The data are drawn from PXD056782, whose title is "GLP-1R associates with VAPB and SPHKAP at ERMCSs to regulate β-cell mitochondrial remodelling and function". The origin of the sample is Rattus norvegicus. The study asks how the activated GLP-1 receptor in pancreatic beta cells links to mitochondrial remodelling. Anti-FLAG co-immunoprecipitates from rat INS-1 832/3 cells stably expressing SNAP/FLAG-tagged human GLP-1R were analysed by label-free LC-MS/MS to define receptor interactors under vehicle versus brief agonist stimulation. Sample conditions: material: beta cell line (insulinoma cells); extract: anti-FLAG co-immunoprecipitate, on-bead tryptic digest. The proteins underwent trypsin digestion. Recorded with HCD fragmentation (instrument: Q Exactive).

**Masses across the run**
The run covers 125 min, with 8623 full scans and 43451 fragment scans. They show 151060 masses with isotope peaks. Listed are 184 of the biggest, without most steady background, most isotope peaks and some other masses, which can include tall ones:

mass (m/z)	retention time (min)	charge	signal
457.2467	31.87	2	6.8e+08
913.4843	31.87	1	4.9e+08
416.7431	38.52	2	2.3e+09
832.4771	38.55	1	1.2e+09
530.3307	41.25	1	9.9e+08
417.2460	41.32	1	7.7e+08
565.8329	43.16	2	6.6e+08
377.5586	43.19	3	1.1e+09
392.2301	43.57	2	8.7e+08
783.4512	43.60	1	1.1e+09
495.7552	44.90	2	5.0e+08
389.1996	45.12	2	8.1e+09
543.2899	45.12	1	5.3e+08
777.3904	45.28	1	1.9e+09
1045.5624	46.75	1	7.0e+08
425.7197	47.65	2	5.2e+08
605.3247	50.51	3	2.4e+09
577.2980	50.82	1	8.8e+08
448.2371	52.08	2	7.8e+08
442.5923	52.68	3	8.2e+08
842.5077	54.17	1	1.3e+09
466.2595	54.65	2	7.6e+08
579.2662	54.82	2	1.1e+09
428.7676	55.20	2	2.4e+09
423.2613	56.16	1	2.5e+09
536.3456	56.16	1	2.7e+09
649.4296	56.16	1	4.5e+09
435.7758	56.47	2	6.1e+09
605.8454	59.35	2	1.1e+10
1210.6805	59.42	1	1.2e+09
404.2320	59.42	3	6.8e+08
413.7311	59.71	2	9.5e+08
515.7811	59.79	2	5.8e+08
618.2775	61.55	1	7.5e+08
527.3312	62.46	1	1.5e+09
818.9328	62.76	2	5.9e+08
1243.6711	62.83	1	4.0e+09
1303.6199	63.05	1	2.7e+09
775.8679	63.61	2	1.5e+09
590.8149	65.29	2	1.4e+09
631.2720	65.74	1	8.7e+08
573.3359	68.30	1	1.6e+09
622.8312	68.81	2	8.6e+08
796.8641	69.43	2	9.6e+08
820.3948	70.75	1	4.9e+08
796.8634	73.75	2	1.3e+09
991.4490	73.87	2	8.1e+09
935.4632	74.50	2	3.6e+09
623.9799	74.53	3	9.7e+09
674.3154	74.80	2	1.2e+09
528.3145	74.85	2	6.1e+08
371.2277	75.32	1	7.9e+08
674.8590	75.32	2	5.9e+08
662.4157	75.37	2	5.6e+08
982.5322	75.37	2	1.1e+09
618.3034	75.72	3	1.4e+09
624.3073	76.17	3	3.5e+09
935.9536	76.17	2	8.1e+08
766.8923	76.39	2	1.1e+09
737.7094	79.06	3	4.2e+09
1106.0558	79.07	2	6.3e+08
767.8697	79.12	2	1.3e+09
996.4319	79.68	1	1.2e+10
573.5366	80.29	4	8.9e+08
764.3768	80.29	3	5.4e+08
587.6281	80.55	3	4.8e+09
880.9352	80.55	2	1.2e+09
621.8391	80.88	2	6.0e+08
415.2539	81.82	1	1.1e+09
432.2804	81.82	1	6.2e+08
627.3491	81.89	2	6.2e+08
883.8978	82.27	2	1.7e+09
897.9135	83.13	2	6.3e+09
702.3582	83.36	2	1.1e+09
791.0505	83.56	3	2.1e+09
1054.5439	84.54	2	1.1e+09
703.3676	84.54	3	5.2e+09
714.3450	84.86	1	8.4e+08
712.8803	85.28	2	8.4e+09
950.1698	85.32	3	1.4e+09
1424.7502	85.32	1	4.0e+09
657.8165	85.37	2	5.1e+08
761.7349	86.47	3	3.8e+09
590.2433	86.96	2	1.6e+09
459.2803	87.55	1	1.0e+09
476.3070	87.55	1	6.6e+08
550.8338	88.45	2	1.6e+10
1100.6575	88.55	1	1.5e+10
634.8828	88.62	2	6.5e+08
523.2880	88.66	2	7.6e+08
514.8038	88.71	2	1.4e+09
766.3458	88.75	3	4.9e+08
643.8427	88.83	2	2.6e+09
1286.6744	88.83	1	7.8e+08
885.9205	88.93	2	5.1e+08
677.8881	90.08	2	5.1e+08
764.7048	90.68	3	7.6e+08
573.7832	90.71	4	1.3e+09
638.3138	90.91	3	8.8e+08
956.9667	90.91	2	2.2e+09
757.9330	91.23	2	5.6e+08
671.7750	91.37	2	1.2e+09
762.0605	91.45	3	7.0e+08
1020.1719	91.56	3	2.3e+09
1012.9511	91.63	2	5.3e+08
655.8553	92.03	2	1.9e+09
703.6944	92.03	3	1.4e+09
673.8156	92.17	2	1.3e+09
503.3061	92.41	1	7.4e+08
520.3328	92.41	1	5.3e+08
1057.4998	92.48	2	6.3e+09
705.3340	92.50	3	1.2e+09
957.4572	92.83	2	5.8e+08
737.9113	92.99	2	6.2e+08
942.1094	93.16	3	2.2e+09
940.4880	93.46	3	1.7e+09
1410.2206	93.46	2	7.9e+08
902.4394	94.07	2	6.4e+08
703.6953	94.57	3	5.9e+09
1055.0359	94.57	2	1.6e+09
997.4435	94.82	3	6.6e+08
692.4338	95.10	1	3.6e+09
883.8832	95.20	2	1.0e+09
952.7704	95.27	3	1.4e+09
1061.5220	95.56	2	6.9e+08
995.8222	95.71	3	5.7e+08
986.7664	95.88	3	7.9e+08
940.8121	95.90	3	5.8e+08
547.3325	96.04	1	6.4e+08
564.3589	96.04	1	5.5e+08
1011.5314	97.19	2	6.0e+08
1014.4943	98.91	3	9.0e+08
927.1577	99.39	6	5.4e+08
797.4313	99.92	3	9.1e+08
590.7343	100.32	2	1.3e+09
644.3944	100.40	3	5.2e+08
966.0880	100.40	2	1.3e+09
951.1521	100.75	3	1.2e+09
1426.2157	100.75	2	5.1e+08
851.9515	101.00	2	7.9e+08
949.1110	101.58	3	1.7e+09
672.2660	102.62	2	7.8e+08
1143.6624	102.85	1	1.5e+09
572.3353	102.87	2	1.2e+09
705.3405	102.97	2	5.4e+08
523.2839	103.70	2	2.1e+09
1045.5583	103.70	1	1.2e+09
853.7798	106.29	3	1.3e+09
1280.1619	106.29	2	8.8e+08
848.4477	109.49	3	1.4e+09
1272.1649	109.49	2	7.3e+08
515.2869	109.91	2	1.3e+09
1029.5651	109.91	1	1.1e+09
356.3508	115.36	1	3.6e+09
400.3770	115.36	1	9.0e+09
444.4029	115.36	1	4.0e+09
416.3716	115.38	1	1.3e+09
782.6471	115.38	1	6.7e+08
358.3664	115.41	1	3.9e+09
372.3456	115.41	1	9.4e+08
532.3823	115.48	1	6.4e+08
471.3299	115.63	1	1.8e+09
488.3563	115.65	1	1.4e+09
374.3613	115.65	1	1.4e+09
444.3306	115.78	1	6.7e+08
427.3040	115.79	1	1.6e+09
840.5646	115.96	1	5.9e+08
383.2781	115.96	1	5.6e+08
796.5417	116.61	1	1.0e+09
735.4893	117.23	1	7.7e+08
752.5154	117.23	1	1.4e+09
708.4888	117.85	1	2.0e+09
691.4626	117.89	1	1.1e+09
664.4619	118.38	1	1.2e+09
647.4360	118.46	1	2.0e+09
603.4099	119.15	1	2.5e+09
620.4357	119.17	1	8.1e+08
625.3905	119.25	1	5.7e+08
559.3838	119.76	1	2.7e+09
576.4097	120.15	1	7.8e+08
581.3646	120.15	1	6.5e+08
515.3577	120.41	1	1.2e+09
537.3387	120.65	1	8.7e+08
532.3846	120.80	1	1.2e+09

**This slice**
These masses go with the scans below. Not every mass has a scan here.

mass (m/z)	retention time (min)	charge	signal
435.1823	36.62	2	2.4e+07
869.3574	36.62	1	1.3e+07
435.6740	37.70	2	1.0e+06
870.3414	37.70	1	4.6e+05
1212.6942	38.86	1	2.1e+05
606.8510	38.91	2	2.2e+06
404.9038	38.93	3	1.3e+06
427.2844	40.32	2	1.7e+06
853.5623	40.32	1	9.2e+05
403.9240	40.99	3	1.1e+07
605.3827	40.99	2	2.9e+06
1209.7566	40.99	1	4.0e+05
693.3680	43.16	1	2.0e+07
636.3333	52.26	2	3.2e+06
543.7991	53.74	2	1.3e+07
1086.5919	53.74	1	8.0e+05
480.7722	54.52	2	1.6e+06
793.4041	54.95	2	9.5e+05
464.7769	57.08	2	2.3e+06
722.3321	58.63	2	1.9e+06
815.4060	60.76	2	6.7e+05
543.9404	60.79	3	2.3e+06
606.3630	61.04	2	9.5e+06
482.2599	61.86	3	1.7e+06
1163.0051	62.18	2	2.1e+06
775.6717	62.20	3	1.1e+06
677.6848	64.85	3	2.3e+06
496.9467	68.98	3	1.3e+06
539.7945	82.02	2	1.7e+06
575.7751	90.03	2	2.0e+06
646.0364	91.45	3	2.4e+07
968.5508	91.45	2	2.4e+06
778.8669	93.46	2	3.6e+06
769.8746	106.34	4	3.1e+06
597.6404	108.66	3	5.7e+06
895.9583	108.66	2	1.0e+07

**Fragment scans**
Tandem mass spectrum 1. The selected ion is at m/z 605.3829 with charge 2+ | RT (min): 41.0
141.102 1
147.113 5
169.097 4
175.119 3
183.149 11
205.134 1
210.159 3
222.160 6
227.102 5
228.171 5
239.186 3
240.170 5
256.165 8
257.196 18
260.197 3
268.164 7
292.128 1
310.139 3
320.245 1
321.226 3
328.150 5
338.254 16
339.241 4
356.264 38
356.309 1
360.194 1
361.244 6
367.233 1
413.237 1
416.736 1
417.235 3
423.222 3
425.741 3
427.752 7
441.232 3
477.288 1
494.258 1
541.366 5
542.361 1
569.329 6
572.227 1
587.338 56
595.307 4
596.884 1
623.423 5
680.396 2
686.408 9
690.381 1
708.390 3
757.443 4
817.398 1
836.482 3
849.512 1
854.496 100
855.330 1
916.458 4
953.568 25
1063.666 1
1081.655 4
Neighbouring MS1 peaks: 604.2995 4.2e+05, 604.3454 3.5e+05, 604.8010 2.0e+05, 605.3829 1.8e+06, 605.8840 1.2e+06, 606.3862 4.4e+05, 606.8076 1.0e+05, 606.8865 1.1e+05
Fragment ions: y1 +K (147.113); y2 +L (260.197); y3 +T (361.244); y5 +PE (587.338); y6 +V (686.408); y7 +A (757.443); y8 +P (854.496); y8^2 (427.752); y9 +V (953.568); y9^2 (477.288); y10 +K (1081.655); b2 +KK (257.196); b3 +V (356.264); b6 +PAV (623.423); b8 +PE (849.512); y5-H2O (569.329); y8-H2O (836.482); b2-H2O (239.186); b2-NH3 (240.170); b3-H2O (338.254); b3-NH3 (339.241); internal-PA-CO (141.102); internal-PA (169.097); internal-PE (227.102); internal-KV (228.171); internal-VPA (268.164); internal-PET-H2O (310.139); internal-PET (328.150); internal-VPAV (367.233); internal-PETL (441.232); internal-PAVPE (494.258); internal-PAVPET (595.307)
Candidate peptides:
* KKVPAVPETLK, probability 99%

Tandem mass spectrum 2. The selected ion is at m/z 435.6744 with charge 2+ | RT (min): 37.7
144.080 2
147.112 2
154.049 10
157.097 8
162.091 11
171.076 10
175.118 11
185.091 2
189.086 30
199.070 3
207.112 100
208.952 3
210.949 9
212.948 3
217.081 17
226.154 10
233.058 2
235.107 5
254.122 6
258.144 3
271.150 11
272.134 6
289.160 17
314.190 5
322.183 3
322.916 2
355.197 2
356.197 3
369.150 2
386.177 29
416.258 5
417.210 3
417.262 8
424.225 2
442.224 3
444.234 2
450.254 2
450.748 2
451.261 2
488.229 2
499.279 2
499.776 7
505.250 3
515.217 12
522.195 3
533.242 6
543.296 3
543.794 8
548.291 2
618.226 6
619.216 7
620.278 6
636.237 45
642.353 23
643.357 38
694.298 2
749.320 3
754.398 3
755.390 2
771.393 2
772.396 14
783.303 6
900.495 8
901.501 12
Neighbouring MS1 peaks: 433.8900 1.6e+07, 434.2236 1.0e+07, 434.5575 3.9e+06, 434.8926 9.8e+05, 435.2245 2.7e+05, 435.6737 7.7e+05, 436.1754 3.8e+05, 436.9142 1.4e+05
Fragment ions: y4 (522.195); y5 +N (636.237); y6 +F (783.303); b2 +SF (235.107); b4 +NR (505.250); b5 +N[+0.9840] (620.278); b6 +E (749.320); y2-H2O (233.058); y5-H2O (618.226); y5-NH3 (619.216); b4-NH3 (488.229); a2 (207.112); internal-NRN[+0.9840] (386.177); internal-NRN[+0.9840]E (515.217); internal-FNRN[+0.9840] (533.242)
Candidate peptides:
* SFNRN[+0.9840]EC, probability 99%

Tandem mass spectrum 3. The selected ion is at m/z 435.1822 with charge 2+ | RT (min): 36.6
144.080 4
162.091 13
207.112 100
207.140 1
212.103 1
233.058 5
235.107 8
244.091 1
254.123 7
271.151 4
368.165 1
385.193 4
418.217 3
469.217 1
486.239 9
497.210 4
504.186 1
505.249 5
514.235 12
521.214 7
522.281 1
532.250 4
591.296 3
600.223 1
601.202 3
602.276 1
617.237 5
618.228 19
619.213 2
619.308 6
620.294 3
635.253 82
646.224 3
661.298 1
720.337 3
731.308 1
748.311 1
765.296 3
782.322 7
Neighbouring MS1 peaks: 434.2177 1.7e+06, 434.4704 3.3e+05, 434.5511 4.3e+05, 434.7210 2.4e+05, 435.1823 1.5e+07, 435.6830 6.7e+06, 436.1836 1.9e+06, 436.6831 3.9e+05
Against scan 2, this peptide measures about 0.98 Da lighter. Shared peaks include scan 2's b2 and b4. Shifted by that mass: scan 2's y4 to 521.214, y5 to 635.253, y6 to 782.322.
Fragment ions: y4 (521.214); y5 +N (635.253); y6 +F (782.322); b2 +SF (235.107); b4 +NR (505.249); y2-H2O (233.058); y4-NH3 (504.186); y5-NH3 (618.228); y6-NH3 (765.296); b6-NH3 (731.308); a2 (207.112); internal-NE (244.091); internal-NR (271.151); internal-NRN (385.193); internal-FNR (418.217); internal-NRNE (514.235)
Candidate peptides:
* SFNRNEC, probability 99%

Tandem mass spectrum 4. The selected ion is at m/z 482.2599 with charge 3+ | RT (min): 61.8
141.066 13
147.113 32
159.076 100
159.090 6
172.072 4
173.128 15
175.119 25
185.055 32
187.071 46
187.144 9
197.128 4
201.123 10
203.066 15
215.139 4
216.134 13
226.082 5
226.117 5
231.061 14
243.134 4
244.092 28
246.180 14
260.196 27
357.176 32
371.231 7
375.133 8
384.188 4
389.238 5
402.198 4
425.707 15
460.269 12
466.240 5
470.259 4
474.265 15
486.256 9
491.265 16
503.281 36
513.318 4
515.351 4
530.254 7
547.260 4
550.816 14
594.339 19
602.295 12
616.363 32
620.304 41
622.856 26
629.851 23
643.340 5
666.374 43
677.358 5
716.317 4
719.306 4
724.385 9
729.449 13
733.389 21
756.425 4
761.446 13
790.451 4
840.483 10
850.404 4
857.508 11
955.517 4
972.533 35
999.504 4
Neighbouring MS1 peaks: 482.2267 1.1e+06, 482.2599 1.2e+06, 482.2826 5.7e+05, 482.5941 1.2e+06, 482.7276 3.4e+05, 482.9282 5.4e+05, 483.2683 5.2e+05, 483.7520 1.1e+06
Fragment ions: y1 +K (147.113); y2 +L (260.196); y3 +E (389.238); y4 +N (503.281); y5 +I (616.363); y6 +L (729.449); y7 +Q (857.508); y8 +D (972.533); y9^2 +K (550.816); y10^2 +S (594.339); y11^2 +A (629.851); b2 +DA (187.071); b7 (716.317); y3-H2O (371.231); y4-NH3 (486.256); y7-NH3 (840.483); a2 (159.076); internal-EL-CO (215.139); internal-SK (216.134); internal-EL (243.134); internal-DQ (244.092); internal-DQL (357.176); internal-ASKD (402.198); internal-DQLI (470.259)
Candidate peptides:
* DAASKDQLINELK, probability 99%

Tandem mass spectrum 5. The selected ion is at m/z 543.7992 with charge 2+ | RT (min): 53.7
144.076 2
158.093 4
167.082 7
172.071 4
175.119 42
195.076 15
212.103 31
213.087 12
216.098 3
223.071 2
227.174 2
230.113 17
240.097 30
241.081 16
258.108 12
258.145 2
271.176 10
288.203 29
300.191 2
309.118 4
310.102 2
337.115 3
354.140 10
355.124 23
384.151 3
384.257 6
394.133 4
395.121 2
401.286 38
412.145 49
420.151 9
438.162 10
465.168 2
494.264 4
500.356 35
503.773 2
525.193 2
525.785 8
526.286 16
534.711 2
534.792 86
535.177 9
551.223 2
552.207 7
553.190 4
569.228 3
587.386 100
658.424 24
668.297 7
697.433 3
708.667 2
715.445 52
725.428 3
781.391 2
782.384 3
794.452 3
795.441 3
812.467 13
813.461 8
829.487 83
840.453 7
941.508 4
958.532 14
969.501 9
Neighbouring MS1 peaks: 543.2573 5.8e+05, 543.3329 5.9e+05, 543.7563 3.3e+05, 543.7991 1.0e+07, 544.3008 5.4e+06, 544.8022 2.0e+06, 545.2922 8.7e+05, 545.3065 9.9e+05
Fragment ions: y1 +R (175.119); y2 +L (288.203); y3 +I (401.286); y4 +V (500.356); y5 +S (587.386); y6 +A (658.424); y7 +G (715.445); y8 +N (829.487); y9 +E (958.532); b2 +QE (258.108); y1-NH3 (158.093); y2-NH3 (271.176); y3-NH3 (384.257); y7-H2O (697.433); y8-NH3 (812.467); y9-NH3 (941.508); b2-H2O (240.097); b2-NH3 (241.081); b3-H2O (354.140); b3-NH3 (355.124); b4-NH3 (412.145); b6-H2O (569.228); b7-H2O (668.297); a2 (230.113); precursor-H2O^2 (534.792); internal-NG-CO (144.076); internal-NG (172.071); internal-GAS (216.098); internal-IL (227.174); internal-ASV (258.145); internal-SVI (300.191)
Candidate peptides:
* QENGASVILR, probability 99%

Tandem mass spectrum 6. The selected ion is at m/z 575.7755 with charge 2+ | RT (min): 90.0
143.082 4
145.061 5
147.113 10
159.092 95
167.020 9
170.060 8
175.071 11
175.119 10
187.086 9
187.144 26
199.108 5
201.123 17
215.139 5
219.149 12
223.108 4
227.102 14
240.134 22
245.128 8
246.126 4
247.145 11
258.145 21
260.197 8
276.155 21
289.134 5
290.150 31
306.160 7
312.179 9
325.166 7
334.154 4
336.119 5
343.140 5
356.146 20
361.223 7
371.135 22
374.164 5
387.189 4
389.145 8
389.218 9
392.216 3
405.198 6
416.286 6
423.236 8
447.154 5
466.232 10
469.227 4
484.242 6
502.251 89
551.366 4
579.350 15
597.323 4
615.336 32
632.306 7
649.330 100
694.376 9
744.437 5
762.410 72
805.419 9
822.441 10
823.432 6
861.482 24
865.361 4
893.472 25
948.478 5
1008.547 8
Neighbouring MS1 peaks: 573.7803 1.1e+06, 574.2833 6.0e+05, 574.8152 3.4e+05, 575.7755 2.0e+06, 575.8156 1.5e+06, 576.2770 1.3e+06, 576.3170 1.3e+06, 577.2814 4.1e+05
Fragment ions: y1 +K (147.113); y2 +E (276.155); y3 +E (405.198); y4 +P (502.251); y5 +L (615.336); y6 +F (762.410); y7 +W (948.478); b3 +DSW (389.145); y2-H2O (258.145); y3-H2O (387.189); y4-H2O (484.242); y5-H2O (597.323); y7-NH3^2 (466.232); b3-H2O (371.135); a2 (175.071); internal-PE-CO (199.108); internal-PE (227.102); internal-WF-CO (306.160); internal-WF (334.154); internal-PEE (356.146); internal-LPEE (469.227); immonium W (159.092)
Candidate peptides:
* DSWFLPEEK, probability 99%
Apparently also in the isolation window: AAFVLPEFTR, 2+, precursor 575.82. Ions: b2 (143.082); y1 (175.119); b3 (290.150); b4 (389.218); y3 (423.236); y5 (649.330); y7 (861.482); y8 (1008.547)

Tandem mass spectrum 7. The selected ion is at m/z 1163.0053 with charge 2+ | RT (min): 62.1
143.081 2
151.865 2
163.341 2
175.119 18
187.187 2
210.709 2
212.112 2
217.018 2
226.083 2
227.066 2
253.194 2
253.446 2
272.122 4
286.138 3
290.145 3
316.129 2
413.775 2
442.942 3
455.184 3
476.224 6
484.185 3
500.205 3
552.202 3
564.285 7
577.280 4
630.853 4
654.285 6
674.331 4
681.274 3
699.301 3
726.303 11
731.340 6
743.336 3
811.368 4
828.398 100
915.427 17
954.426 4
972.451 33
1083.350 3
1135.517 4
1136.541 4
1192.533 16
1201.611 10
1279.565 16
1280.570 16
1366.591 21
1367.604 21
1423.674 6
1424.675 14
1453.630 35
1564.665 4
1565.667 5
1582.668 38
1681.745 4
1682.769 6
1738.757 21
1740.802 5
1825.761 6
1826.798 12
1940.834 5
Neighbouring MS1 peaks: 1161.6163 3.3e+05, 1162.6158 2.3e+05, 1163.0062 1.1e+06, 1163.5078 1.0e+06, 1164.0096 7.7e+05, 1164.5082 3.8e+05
Fragment ions: y1 +R (175.119); y2 +D (290.145); y3 +W (476.224); y4 +T (577.280); y5 +P (674.331); y6 +G (731.340); y7 +P (828.398); y8 +S (915.427); y9 +G (972.451); y10 +Y (1135.517); y11 +G (1192.533); y12 +S (1279.565); y13 +S (1366.591); y14 +S (1453.630); y15 +E (1582.668); y16 +V (1681.745); y17 +G (1738.757); b2 +AA (143.081); b3 +E (272.122); b5 +NN (500.205); b8 +SGV (743.336); y7-NH3 (811.368); y9-H2O (954.426); y15-H2O (1564.665); y15-NH3 (1565.667); b8-NH3 (726.303); internal-GVE (286.138); internal-PGPTWD (654.285); y12 iso1 (1280.570); y13 iso1 (1367.604)
Candidate peptides:
* AAENNSGVESSSGYGSPGPTWDR, probability 99%

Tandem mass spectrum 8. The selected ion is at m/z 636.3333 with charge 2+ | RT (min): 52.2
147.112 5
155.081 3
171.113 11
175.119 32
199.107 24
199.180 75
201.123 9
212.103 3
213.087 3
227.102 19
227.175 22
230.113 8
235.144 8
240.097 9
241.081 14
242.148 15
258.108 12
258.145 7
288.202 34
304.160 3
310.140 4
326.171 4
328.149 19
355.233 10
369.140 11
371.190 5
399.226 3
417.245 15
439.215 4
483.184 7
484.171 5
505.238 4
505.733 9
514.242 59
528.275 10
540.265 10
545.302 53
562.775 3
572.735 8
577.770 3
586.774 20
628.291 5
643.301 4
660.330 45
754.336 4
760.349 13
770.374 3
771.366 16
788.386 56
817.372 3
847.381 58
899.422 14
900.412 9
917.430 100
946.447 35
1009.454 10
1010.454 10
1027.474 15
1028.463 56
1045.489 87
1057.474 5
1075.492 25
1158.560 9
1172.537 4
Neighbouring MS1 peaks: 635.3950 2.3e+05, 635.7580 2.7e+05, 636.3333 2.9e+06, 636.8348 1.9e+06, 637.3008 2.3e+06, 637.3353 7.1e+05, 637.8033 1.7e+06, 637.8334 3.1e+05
Fragment ions: y1 +R (175.119); y2 +L (288.202); y3 +E (417.245); y4 +Q (545.302); y5 +D (660.330); y6 +Q (788.386); y7 +E (917.430); y8 +Q (1045.489); b2 +LL (227.175); b3 +Q (355.233); y4-NH3 (528.275); y5-NH3 (643.301); y6-H2O (770.374); y6-NH3 (771.366); y7-H2O (899.422); y7-NH3 (900.412); y8-H2O (1027.474); y8-NH3 (1028.463); y8-H2O^2 (514.242); a2 (199.180); internal-QE-CO (230.113); internal-QE-H2O (240.097); internal-LQ (242.148); internal-QE (258.108); internal-LQE (371.190)
Candidate peptides:
* LLQEQDQELR, probability 99%
Apparently also in the isolation window: TPEVSGYTYEK, 2+, precursor 637.30. Ions: y1 (147.112); b2 (199.107); b3 (328.149); y3 (439.215); y4 (540.265); y6 (760.349); y7 (847.381); y8 (946.447); y9 (1075.492); y10 (1172.537)

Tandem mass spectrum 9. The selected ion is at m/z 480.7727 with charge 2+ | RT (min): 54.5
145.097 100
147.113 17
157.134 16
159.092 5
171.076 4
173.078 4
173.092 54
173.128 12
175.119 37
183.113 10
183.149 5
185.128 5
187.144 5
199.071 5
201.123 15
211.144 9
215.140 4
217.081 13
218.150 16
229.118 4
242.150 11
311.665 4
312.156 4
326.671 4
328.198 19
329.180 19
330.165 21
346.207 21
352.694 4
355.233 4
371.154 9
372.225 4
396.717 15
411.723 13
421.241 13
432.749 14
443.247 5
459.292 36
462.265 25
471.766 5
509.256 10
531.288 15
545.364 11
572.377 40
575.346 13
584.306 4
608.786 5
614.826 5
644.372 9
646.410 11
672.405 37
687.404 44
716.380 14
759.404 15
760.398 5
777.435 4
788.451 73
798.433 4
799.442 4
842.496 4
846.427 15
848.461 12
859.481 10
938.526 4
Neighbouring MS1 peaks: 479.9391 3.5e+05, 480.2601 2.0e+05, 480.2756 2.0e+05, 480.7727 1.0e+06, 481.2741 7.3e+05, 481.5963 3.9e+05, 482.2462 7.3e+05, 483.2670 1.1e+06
Fragment ions: y1 +K (147.113); y2 +A (218.150); y3 +Q (346.207); y4 +L (459.292); y5 +L (572.377); y6 +D (687.404); y7 +T (788.451); y8 +A (859.481); b2 +TA (173.092); y2-NH3 (201.123); y3-H2O (328.198); y3-NH3 (329.180); y8-H2O^2 (421.241); b4-H2O (371.154); a2 (145.097); precursor-H2O^2 (471.766); internal-TD-H2O (199.071); internal-TD (217.081); internal-DL (229.118); internal-LQ (242.150); internal-TDL-H2O (312.156); internal-TDL (330.165); internal-LLQ (355.233); internal-TDLL (443.247)
Candidate peptides:
* TATDLLQAK, probability 99%

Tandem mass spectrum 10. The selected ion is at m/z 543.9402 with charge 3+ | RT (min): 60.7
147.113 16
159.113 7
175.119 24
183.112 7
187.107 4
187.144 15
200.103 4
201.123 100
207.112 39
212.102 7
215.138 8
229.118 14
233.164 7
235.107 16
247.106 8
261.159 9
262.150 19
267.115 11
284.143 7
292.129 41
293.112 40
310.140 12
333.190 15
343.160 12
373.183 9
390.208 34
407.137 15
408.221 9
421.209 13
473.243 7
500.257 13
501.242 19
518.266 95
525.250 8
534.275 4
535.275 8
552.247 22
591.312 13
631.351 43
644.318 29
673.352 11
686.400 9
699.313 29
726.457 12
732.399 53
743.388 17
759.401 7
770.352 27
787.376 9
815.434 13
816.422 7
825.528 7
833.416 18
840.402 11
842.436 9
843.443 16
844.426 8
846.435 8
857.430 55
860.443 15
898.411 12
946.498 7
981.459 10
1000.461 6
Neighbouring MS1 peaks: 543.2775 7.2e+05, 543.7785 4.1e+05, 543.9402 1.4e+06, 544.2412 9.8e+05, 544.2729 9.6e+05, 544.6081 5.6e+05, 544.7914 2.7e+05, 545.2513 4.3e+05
Fragment ions: y1 +R (175.119); y2 +S (262.150); y3 +Q (390.208); y4 +Q (518.266); y5 +L (631.351); y6 +T (732.399); b3 +KYE (421.209); b4 +M (552.247); b5 +F (699.313); b6 +A (770.352); b7 +Q (898.411); y3-NH3 (373.183); y4-H2O (500.257); y4-NH3 (501.242)
Candidate peptides:
* KYEMFAQTLQQSR, probability 99%

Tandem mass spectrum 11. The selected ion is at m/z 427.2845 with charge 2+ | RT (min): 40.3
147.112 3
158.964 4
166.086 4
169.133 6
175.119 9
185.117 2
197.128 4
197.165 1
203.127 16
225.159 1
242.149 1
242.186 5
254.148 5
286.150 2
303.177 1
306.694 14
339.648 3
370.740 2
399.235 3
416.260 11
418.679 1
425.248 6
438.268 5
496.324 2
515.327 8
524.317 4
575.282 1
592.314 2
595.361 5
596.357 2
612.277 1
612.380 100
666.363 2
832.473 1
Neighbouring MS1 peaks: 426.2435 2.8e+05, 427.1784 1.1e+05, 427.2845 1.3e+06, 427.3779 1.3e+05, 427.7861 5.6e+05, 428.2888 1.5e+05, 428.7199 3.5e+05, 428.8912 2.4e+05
Fragment ions: y1 +R (175.119); y2 +Q (303.177); y3 +L (416.260); y4 +V (515.327); y5 +P (612.380); y5^2 (306.694); y6^2 +K (370.740); b2 +LK (242.186); y2-NH3 (286.150); y3-NH3 (399.235); b2-NH3 (225.159); internal-PV-CO (169.133); internal-PV (197.128); internal-LQ (242.149); internal-PVLQ (438.268)
Candidate peptides:
* LKPVLQR, probability 99%

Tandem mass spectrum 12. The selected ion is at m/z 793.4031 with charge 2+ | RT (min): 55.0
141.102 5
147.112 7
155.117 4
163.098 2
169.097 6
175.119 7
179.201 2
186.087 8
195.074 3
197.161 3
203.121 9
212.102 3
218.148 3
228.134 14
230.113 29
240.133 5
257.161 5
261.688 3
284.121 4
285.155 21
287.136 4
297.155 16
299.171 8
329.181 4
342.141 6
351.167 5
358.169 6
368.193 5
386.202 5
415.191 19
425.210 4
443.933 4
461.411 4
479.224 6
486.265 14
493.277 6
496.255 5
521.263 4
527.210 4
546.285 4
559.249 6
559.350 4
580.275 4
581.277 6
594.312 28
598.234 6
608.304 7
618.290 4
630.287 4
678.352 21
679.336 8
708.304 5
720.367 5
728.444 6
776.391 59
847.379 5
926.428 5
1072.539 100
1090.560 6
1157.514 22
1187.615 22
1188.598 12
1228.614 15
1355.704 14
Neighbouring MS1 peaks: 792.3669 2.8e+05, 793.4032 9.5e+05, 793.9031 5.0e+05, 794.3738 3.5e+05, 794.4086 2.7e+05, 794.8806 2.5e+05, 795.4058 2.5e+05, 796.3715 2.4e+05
Fragment ions: y1 +K (147.112); y2 +A (218.148); y4 +FQ (493.277); y5 +D (608.304); y6 +A (679.336); y7 +P (776.391); y10 +PAQ (1072.539); y12 +GV (1228.614); b2 +TQ (230.113); b3 +Q (358.169); b4 +G (415.191); y3-NH3 (329.181); b2-H2O (212.102); b5-H2O (496.255); internal-PA-CO (141.102); internal-PA (169.097); internal-QG (186.087); internal-PAD (284.121); internal-QGV (285.155); internal-PAQ (297.155); internal-AQPA (368.193); internal-PADFQ (559.249); internal-PADFQA (630.287)
Candidate peptides:
* TQQGVPAQPADFQAK, probability 99%

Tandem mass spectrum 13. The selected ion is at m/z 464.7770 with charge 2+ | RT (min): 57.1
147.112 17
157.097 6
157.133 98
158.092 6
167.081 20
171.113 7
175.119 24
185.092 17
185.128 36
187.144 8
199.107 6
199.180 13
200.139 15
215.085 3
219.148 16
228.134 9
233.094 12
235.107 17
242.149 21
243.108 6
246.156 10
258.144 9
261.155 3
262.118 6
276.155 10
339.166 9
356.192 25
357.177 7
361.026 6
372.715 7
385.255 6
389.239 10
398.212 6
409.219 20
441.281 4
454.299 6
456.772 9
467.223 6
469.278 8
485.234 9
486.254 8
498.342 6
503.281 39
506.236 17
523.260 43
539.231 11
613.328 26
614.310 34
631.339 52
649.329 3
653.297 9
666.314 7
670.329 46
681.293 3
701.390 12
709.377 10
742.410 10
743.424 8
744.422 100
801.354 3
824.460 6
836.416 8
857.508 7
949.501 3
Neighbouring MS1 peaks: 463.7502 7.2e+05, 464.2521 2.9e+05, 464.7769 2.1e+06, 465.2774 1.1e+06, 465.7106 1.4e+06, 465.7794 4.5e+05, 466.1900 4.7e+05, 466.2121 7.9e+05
Fragment ions: y1 +K (147.112); y2 +E (276.155); y3 +L (389.239); y4 +N (503.281); y5 +Q (631.339); y6 +I (744.422); y6^2 (372.715); y7 +L (857.508); b2 +AL (185.128); y2-H2O (258.144); y4-NH3 (486.254); y5-H2O (613.328); y5-NH3 (614.310); a2 (157.133); internal-NL-CO (200.139); internal-NL (228.134); internal-IQ (242.149); internal-QN (243.108); internal-NLE-H2O (339.166); internal-IQN (356.192); internal-NLE (357.177); internal-LIQN (469.278); internal-QNLE (485.234)
Candidate peptides:
* ALIQNLEK, probability 99%

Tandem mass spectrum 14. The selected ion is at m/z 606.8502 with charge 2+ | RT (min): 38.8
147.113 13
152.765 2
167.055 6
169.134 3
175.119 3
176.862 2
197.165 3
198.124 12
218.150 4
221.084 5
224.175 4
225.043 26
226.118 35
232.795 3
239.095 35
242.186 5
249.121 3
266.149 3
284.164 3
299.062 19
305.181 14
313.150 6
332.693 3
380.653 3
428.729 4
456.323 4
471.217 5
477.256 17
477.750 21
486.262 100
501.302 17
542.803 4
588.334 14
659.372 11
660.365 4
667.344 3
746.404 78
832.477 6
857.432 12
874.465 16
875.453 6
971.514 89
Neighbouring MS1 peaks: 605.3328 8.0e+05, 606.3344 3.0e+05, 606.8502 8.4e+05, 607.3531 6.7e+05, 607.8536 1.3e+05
Fragment ions: y1 +K (147.113); y2 +A (218.150); y3 +S (305.181); y5 +PV (501.302); y6 +S (588.334); y7 +A (659.372); y8 +S (746.404); y9 +Q (874.465); y10 +P (971.514); y10^2 (486.262); y11^2 +L (542.803); b2 +KL (242.186); y9-NH3 (857.432); y9-H2O^2 (428.729); y10-H2O^2 (477.256); y10-NH3^2 (477.750); b2-H2O (224.175); internal-PQ-CO (198.124); internal-PQ (226.118); internal-PQS (313.150); internal-PQSAS (471.217)
Candidate peptides:
* KLPQSASPVSAK, probability 99%

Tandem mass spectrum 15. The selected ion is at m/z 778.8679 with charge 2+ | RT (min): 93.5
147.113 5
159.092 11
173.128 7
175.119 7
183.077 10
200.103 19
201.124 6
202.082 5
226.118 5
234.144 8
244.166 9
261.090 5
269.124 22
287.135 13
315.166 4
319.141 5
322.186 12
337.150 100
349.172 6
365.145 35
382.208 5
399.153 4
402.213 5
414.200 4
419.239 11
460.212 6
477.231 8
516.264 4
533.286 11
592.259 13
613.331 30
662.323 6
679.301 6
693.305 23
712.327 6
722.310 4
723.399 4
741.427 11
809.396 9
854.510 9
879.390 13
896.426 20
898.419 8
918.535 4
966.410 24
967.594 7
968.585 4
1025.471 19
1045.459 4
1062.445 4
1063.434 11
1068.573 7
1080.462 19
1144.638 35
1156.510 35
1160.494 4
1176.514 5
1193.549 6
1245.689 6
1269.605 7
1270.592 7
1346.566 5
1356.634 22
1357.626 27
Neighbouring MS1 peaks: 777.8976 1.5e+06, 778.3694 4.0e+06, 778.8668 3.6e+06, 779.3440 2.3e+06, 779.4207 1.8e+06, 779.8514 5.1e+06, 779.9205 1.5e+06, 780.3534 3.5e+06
Fragment ions: y1 +R (175.119); y2 +F (322.186); y3 +P (419.239); y4 +N (533.286); y5 +E (662.323); y6 +F (809.396); y7 +S (896.426); y8 +E (1025.471); y9 +M (1156.510); y10 +I (1269.605); y11 +S (1356.634); b2 +AQ (200.103); b3 +S (287.135); y3-NH3 (402.213); y4-NH3 (516.264); y7-NH3 (879.390); b2-NH3 (183.077); b3-H2O (269.124); b4-H2O (382.208); y11 iso1 (1357.626)
Candidate peptides:
* AQSIMESFENPFR with an M+1 precursor, probability 99%

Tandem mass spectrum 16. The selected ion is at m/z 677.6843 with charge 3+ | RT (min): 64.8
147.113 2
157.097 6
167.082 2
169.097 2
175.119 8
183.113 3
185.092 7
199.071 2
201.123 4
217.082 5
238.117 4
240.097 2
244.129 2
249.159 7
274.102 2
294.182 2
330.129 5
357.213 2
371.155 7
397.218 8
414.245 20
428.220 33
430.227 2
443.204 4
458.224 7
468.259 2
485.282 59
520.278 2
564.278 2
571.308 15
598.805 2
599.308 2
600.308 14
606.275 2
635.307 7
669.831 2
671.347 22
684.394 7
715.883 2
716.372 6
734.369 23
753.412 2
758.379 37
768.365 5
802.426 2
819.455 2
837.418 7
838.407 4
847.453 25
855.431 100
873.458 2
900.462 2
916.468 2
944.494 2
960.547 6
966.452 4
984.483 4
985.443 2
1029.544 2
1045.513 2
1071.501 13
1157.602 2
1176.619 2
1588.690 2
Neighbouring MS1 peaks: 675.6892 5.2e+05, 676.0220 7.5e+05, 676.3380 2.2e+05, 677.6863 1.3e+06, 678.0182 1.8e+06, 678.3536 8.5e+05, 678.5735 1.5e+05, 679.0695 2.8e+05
Fragment ions: y1 +R (175.119); y4 +PAA (414.245); y5 +A (485.282); y6 +D (600.308); y7 +A (671.347); y8 +S (758.379); y9 +P (855.431); y9^2 (428.220); y10 +E (984.483); y11 +S (1071.501); b4 (520.278); b5 +D (635.307); b6 +V (734.369); b7 +I (847.453); b8 +L (960.547); b10 +SE (1176.619); b13^2 +PSA (716.372); y4-NH3 (397.218); y5-NH3 (468.259); y9-H2O (837.418); y9-NH3 (838.407); y10-H2O (966.452); a2 (249.159); a7 (819.455); internal-PS-CO (157.097); internal-PS-H2O (167.082); internal-AP (169.097); internal-LS-H2O (183.113); internal-PS (185.092); internal-SE-H2O (199.071); internal-LS (201.123); internal-SE (217.082); internal-KD (244.129); internal-SAD (274.102); internal-DDV (330.129); internal-IKD (357.213); internal-PSAD (371.155); internal-KDDV (458.224)
Candidate peptides:
* YIKDDVILSEPSADAPAAR, probability 99%

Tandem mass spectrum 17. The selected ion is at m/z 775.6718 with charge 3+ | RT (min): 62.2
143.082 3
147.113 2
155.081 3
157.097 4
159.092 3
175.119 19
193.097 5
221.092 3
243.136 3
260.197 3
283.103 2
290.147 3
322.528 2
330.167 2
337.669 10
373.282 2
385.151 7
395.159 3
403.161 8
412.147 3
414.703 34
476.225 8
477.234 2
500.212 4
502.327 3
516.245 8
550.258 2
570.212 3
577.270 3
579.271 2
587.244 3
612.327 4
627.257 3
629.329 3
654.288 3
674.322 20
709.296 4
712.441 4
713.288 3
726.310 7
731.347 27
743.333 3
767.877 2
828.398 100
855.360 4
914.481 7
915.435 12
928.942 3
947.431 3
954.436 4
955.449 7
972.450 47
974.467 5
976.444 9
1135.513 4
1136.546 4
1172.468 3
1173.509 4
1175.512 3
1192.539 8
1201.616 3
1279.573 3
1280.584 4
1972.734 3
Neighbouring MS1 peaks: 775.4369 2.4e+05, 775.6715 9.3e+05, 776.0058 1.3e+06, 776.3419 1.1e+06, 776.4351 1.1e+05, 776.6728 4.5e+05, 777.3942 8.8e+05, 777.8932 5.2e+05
The same neutral mass as scan 7, in a different charge state and at about the same time. The peaks in common include that scan's y5, y6, y7, y8, y9, y10, y11 and y12.
Fragment ions: y1 +R (175.119); y2 +D (290.147); y3 +W (476.225); y4 +T (577.270); y5 +P (674.322); y5^2 (337.669); y6 +G (731.347); y7 +P (828.398); y7^2 (414.703); y8 +S (915.435); y9 +G (972.450); y10 +Y (1135.513); y11 +G (1192.539); y12 +S (1279.573); b2 +AA (143.082); b5 +ENN (500.212); b6 +S (587.244); b8 +GV (743.333); y9-H2O (954.436); y11-NH3 (1175.512); b6-NH3 (570.212); b8-NH3 (726.310); b9-NH3 (855.360); b13-H2O (1172.468); internal-PG (155.081); internal-GV (157.097); internal-GY-CO (193.097); internal-GY (221.092); internal-TWD-H2O (385.151); internal-SSGY (395.159); internal-TWD (403.161); internal-PGPTWD (654.288); immonium W (159.092); y12 iso1 (1280.584)
Candidate peptides:
* AAENNSGVESSSGYGSPGPTWDR, probability 99%

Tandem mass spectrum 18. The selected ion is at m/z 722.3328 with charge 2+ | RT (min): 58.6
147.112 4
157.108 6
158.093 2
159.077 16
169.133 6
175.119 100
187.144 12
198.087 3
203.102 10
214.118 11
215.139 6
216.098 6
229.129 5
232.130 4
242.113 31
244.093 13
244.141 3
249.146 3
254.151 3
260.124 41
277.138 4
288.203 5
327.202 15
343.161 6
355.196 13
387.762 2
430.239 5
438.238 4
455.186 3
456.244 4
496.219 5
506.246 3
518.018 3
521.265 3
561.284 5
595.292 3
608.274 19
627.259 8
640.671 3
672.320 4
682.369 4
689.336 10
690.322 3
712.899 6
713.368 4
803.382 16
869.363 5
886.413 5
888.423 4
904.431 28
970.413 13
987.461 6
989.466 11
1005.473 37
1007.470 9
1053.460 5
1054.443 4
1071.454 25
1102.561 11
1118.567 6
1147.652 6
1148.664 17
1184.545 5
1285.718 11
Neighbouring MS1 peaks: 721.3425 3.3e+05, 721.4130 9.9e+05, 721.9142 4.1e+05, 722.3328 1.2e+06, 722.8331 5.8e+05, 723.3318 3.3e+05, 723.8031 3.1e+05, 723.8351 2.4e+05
Fragment ions: y1 +R (175.119); y4 +SVC[+31.9898] (496.219); y5 +M (627.259); y7 +NQ (869.363); y8 +T (970.413); y9 +T (1071.454); y10 +L (1184.545); b2 +TG (159.077); b3 +T (260.124); y1-H2O (157.108); y1-NH3 (158.093); b3-H2O (242.113); b4-H2O (355.196); b5-H2O (456.244); b7-NH3 (672.320); a3 (232.130); internal-TL-CO (187.144); internal-TN-H2O (198.087); internal-TT (203.102); internal-TL (215.139); internal-TN (216.098)
Candidate peptides:
* TGTLTTNQMSVC[+31.9898]R, probability 85%

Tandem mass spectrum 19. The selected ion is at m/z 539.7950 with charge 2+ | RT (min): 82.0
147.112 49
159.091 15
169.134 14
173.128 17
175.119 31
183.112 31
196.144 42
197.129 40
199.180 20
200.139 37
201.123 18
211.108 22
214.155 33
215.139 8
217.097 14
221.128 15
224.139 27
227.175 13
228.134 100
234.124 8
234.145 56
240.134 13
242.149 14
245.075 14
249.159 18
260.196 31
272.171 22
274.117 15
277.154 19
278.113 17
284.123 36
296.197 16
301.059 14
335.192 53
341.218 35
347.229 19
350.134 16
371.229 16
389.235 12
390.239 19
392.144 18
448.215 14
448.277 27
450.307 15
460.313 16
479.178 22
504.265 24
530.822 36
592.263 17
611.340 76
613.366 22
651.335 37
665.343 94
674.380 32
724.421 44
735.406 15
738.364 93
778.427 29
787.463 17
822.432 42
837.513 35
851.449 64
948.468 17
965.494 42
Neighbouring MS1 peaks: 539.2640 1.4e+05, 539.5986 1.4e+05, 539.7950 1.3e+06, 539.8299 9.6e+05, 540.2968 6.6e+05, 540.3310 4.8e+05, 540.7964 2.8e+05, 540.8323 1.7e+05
Fragment ions: y1 +K (147.112); y2 +L (260.196); y3 +E (389.235); y4 +D (504.265); y5 +F (651.335); y6 +S (738.364); y7 +I (851.449); y8 +N (965.494); b2 +IN (228.134); b3 +I (341.218); y3-H2O (371.229); y8-NH3 (948.468); b2-NH3 (211.108); a2 (200.139); internal-SFD (350.134); internal-FDE (392.144); internal-SFDE (479.178)
Candidate peptides:
* INISFDELK, probability 99%
Apparently also in the isolation window: QLLLYLTSK, 2+, precursor 539.83. Ions: y2 (234.145); b2 (242.149); y3 (335.192); y4 (448.277); y5 (611.340); y6 (724.421)

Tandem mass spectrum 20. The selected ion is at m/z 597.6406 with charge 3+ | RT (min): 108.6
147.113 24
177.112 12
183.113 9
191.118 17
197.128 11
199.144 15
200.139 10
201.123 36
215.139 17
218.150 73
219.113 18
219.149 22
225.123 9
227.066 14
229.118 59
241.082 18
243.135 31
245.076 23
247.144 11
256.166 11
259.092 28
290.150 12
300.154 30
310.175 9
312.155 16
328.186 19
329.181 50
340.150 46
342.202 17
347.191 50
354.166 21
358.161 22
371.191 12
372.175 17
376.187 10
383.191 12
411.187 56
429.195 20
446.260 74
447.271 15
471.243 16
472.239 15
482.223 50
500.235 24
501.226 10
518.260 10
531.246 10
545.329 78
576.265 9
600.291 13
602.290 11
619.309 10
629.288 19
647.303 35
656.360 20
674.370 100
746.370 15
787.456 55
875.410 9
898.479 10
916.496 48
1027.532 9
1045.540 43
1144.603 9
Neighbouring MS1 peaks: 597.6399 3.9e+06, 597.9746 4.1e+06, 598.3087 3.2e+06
Fragment ions: y1 +K (147.113); y2 +A (218.150); y3 +E (347.191); y4 +V (446.260); y5 +V (545.329); y6 +E (674.370); y7 +L (787.456); y8 +E (916.496); y9 +E (1045.540); y10 +V (1144.603); b2 +ED (245.076); b3 +L (358.161); b4 +A (429.195); b5 +A (500.235); b6 +F (647.303); b7 +V (746.370); b8 +E (875.410); y2-H2O (200.139); y2-NH3 (201.123); y3-H2O (329.181); y6-H2O (656.360); y8-H2O (898.479); y9-H2O (1027.532); b2-H2O (227.066); b3-H2O (340.150); b4-H2O (411.187); b5-H2O (482.223); b6-H2O (629.288); a5 (472.239); a6 (619.309); internal-AF-CO (191.118); internal-VV (199.144); internal-EL-CO (215.139); internal-AF (219.113); internal-FV-CO (219.149); internal-EL-H2O (225.123); internal-DL (229.118); internal-EE-H2O (241.082); internal-EL (243.135); internal-FV (247.144); internal-LAA (256.166); internal-EE (259.092); internal-AAF (290.150); internal-DLA (300.154); internal-EVV-H2O (310.175); internal-EVV (328.186); internal-LEV (342.202); internal-EEL-H2O (354.166); internal-DLAA (371.191); internal-EEL (372.175); internal-FVE (376.187); internal-VEEL (471.243)
Candidate peptides:
* EDLAAFVEELEVVEAK, probability 99%

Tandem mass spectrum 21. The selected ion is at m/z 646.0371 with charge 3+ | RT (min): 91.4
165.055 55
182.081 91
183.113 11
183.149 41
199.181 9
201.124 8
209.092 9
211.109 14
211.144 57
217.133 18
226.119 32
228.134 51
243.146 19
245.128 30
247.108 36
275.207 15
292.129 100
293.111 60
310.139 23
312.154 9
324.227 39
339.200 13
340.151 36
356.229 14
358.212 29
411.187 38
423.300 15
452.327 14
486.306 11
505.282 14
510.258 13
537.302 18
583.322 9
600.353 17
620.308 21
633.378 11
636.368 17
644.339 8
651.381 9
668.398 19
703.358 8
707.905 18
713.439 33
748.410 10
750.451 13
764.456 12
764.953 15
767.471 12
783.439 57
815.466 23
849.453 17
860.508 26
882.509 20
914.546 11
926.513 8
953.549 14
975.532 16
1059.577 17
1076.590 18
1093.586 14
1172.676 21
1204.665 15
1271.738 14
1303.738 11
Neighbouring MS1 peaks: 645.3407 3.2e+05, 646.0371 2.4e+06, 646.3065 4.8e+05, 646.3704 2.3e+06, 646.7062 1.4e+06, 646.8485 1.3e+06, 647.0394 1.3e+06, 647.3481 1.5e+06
Fragment ions: y1 +Y (182.081); y2 +Q (310.139); b2 +LN (228.134); b3 +K (356.229); b5 +PF (600.353); b6 +L (713.439); b7 +F (860.508); b8 +D (975.532); b9 +T (1076.590); b10 +K (1204.665); b12^2 +PL (707.905); b13^2 +I (764.456); y2-H2O (292.129); y2-NH3 (293.111); y9-NH3 (1059.577); b2-NH3 (211.109); b3-NH3 (339.200); b5-NH3 (583.322); internal-PLI (324.227); internal-PFL (358.212); internal-PLIV (423.300); internal-KPLI (452.327); internal-KPFL (486.306); internal-PFLF (505.282); internal-PFLFD (620.308); b13^2 iso1 (764.953)
Candidate peptides:
* LNKPFLFDTKPLIVQY, probability 99%

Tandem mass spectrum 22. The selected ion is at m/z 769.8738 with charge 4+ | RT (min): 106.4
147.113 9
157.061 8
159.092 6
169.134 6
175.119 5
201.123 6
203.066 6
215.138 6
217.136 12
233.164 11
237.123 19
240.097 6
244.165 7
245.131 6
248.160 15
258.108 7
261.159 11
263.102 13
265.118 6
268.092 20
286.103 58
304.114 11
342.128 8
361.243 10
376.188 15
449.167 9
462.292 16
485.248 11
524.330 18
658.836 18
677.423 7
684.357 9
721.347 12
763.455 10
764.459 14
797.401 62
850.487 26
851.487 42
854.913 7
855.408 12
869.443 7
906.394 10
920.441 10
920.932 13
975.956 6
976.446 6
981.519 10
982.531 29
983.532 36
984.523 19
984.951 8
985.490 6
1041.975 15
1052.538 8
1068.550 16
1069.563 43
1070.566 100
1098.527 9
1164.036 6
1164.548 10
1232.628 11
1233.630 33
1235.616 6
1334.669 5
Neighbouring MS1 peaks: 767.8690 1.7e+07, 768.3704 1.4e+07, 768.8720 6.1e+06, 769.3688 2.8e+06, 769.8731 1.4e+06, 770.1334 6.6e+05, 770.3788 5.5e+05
Fragment ions: y1 +R (175.119); y4 +HVL (524.330); y11^2 (684.357); y13^2 +PE (797.401); y14^2 +D (854.913); y15^2 +M (920.441); y17^2 +DQ (1041.975); y18^2 +L (1098.527); y19^2 +M (1164.036); b2 +FD (263.102); b3 +L (376.188); y16-NH3^2 (975.956); y14^2 iso1 (855.408); y19^2 iso1 (1164.548)
Candidate peptides:
* FDLLFIMLDQMDPEQDREISDHVLR with an M+1 precursor, probability 60%
* FDLLFIMLDQ[+0.9840]MDPEQDREISDHVLR, probability 5%
The extra dalton could be deamidation or an isotope peak.

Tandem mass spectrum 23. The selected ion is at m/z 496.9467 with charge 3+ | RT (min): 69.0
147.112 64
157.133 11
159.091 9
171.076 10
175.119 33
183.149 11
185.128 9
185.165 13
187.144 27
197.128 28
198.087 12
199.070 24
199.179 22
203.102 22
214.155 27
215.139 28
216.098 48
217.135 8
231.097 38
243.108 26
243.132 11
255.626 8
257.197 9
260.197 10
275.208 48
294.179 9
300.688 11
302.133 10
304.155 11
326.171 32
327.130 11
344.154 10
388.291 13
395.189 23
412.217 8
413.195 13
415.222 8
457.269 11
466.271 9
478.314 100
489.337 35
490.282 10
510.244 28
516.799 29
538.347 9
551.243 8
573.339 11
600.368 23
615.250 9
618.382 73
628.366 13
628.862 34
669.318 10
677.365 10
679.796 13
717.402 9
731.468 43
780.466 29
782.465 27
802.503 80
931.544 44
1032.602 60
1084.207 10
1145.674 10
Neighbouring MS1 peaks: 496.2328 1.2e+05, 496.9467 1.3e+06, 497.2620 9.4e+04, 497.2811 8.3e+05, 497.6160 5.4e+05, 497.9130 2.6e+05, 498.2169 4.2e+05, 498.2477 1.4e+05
Fragment ions: y1 +K (147.112); y2 +K (275.208); y3 +I (388.291); y4 +T (489.337); y5 +E (618.382); y6 +L (731.468); y7 +A (802.503); y8 +E (931.544); y8^2 (466.271); y9 +T (1032.602); y9^2 (516.799); y10 +L (1145.674); y10^2 (573.339); b2 +TN (216.098); b3 +Q (344.154); y2-H2O (257.197); y5-H2O (600.368); y5-H2O^2 (300.688); y8-H2O^2 (457.269); y11-H2O^2 (628.366); y11-NH3^2 (628.862); b2-H2O (198.087); b2-NH3 (199.070); b3-NH3 (327.130); b6-H2O (669.318); internal-AL-CO (157.133); internal-AL (185.128); internal-LT-CO (187.144); internal-LT-H2O (197.128); internal-TE-CO (203.102); internal-LT (215.139); internal-TE (231.097); internal-NQ (243.108); internal-LE (243.132); internal-TEA (302.133)
Candidate peptides:
* TNQLTEALETIKK, probability 99%

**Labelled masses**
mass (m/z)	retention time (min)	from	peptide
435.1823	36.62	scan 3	SFNRNEC
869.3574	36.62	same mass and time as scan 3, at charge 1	SFNRNEC
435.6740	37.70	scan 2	SFNRN[+0.9840]EC
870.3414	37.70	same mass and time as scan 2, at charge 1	SFNRN[+0.9840]EC
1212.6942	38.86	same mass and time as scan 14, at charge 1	KLPQSASPVSAK
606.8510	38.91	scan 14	KLPQSASPVSAK
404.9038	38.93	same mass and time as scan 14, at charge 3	KLPQSASPVSAK
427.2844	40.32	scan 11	LKPVLQR
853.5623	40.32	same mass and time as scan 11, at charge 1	LKPVLQR
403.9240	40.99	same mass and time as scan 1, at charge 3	KKVPAVPETLK
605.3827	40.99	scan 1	KKVPAVPETLK
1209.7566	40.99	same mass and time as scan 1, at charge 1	KKVPAVPETLK
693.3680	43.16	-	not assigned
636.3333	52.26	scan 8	LLQEQDQELR
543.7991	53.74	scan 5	QENGASVILR
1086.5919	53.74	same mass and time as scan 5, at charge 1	QENGASVILR
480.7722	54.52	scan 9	TATDLLQAK
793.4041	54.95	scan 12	TQQGVPAQPADFQAK
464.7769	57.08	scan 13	ALIQNLEK
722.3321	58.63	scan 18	TGTLTTNQMSVC[+31.9898]R
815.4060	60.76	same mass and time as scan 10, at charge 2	KYEMFAQTLQQSR
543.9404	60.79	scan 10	KYEMFAQTLQQSR
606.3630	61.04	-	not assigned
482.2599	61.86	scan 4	DAASKDQLINELK
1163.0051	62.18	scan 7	AAENNSGVESSSGYGSPGPTWDR
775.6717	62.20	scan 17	AAENNSGVESSSGYGSPGPTWDR
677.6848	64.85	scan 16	YIKDDVILSEPSADAPAAR
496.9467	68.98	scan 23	TNQLTEALETIKK
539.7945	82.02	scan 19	INISFDELK
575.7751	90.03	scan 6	DSWFLPEEK
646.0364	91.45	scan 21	LNKPFLFDTKPLIVQY
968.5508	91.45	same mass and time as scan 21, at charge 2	LNKPFLFDTKPLIVQY
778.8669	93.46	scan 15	AQSIMESFENPFR with an M+1 precursor
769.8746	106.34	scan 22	FDLLFIMLDQMDPEQDREISDHVLR with an M+1 precursor (uncertain)
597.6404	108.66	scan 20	EDLAAFVEELEVVEAK
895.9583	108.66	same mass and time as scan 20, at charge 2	EDLAAFVEELEVVEAK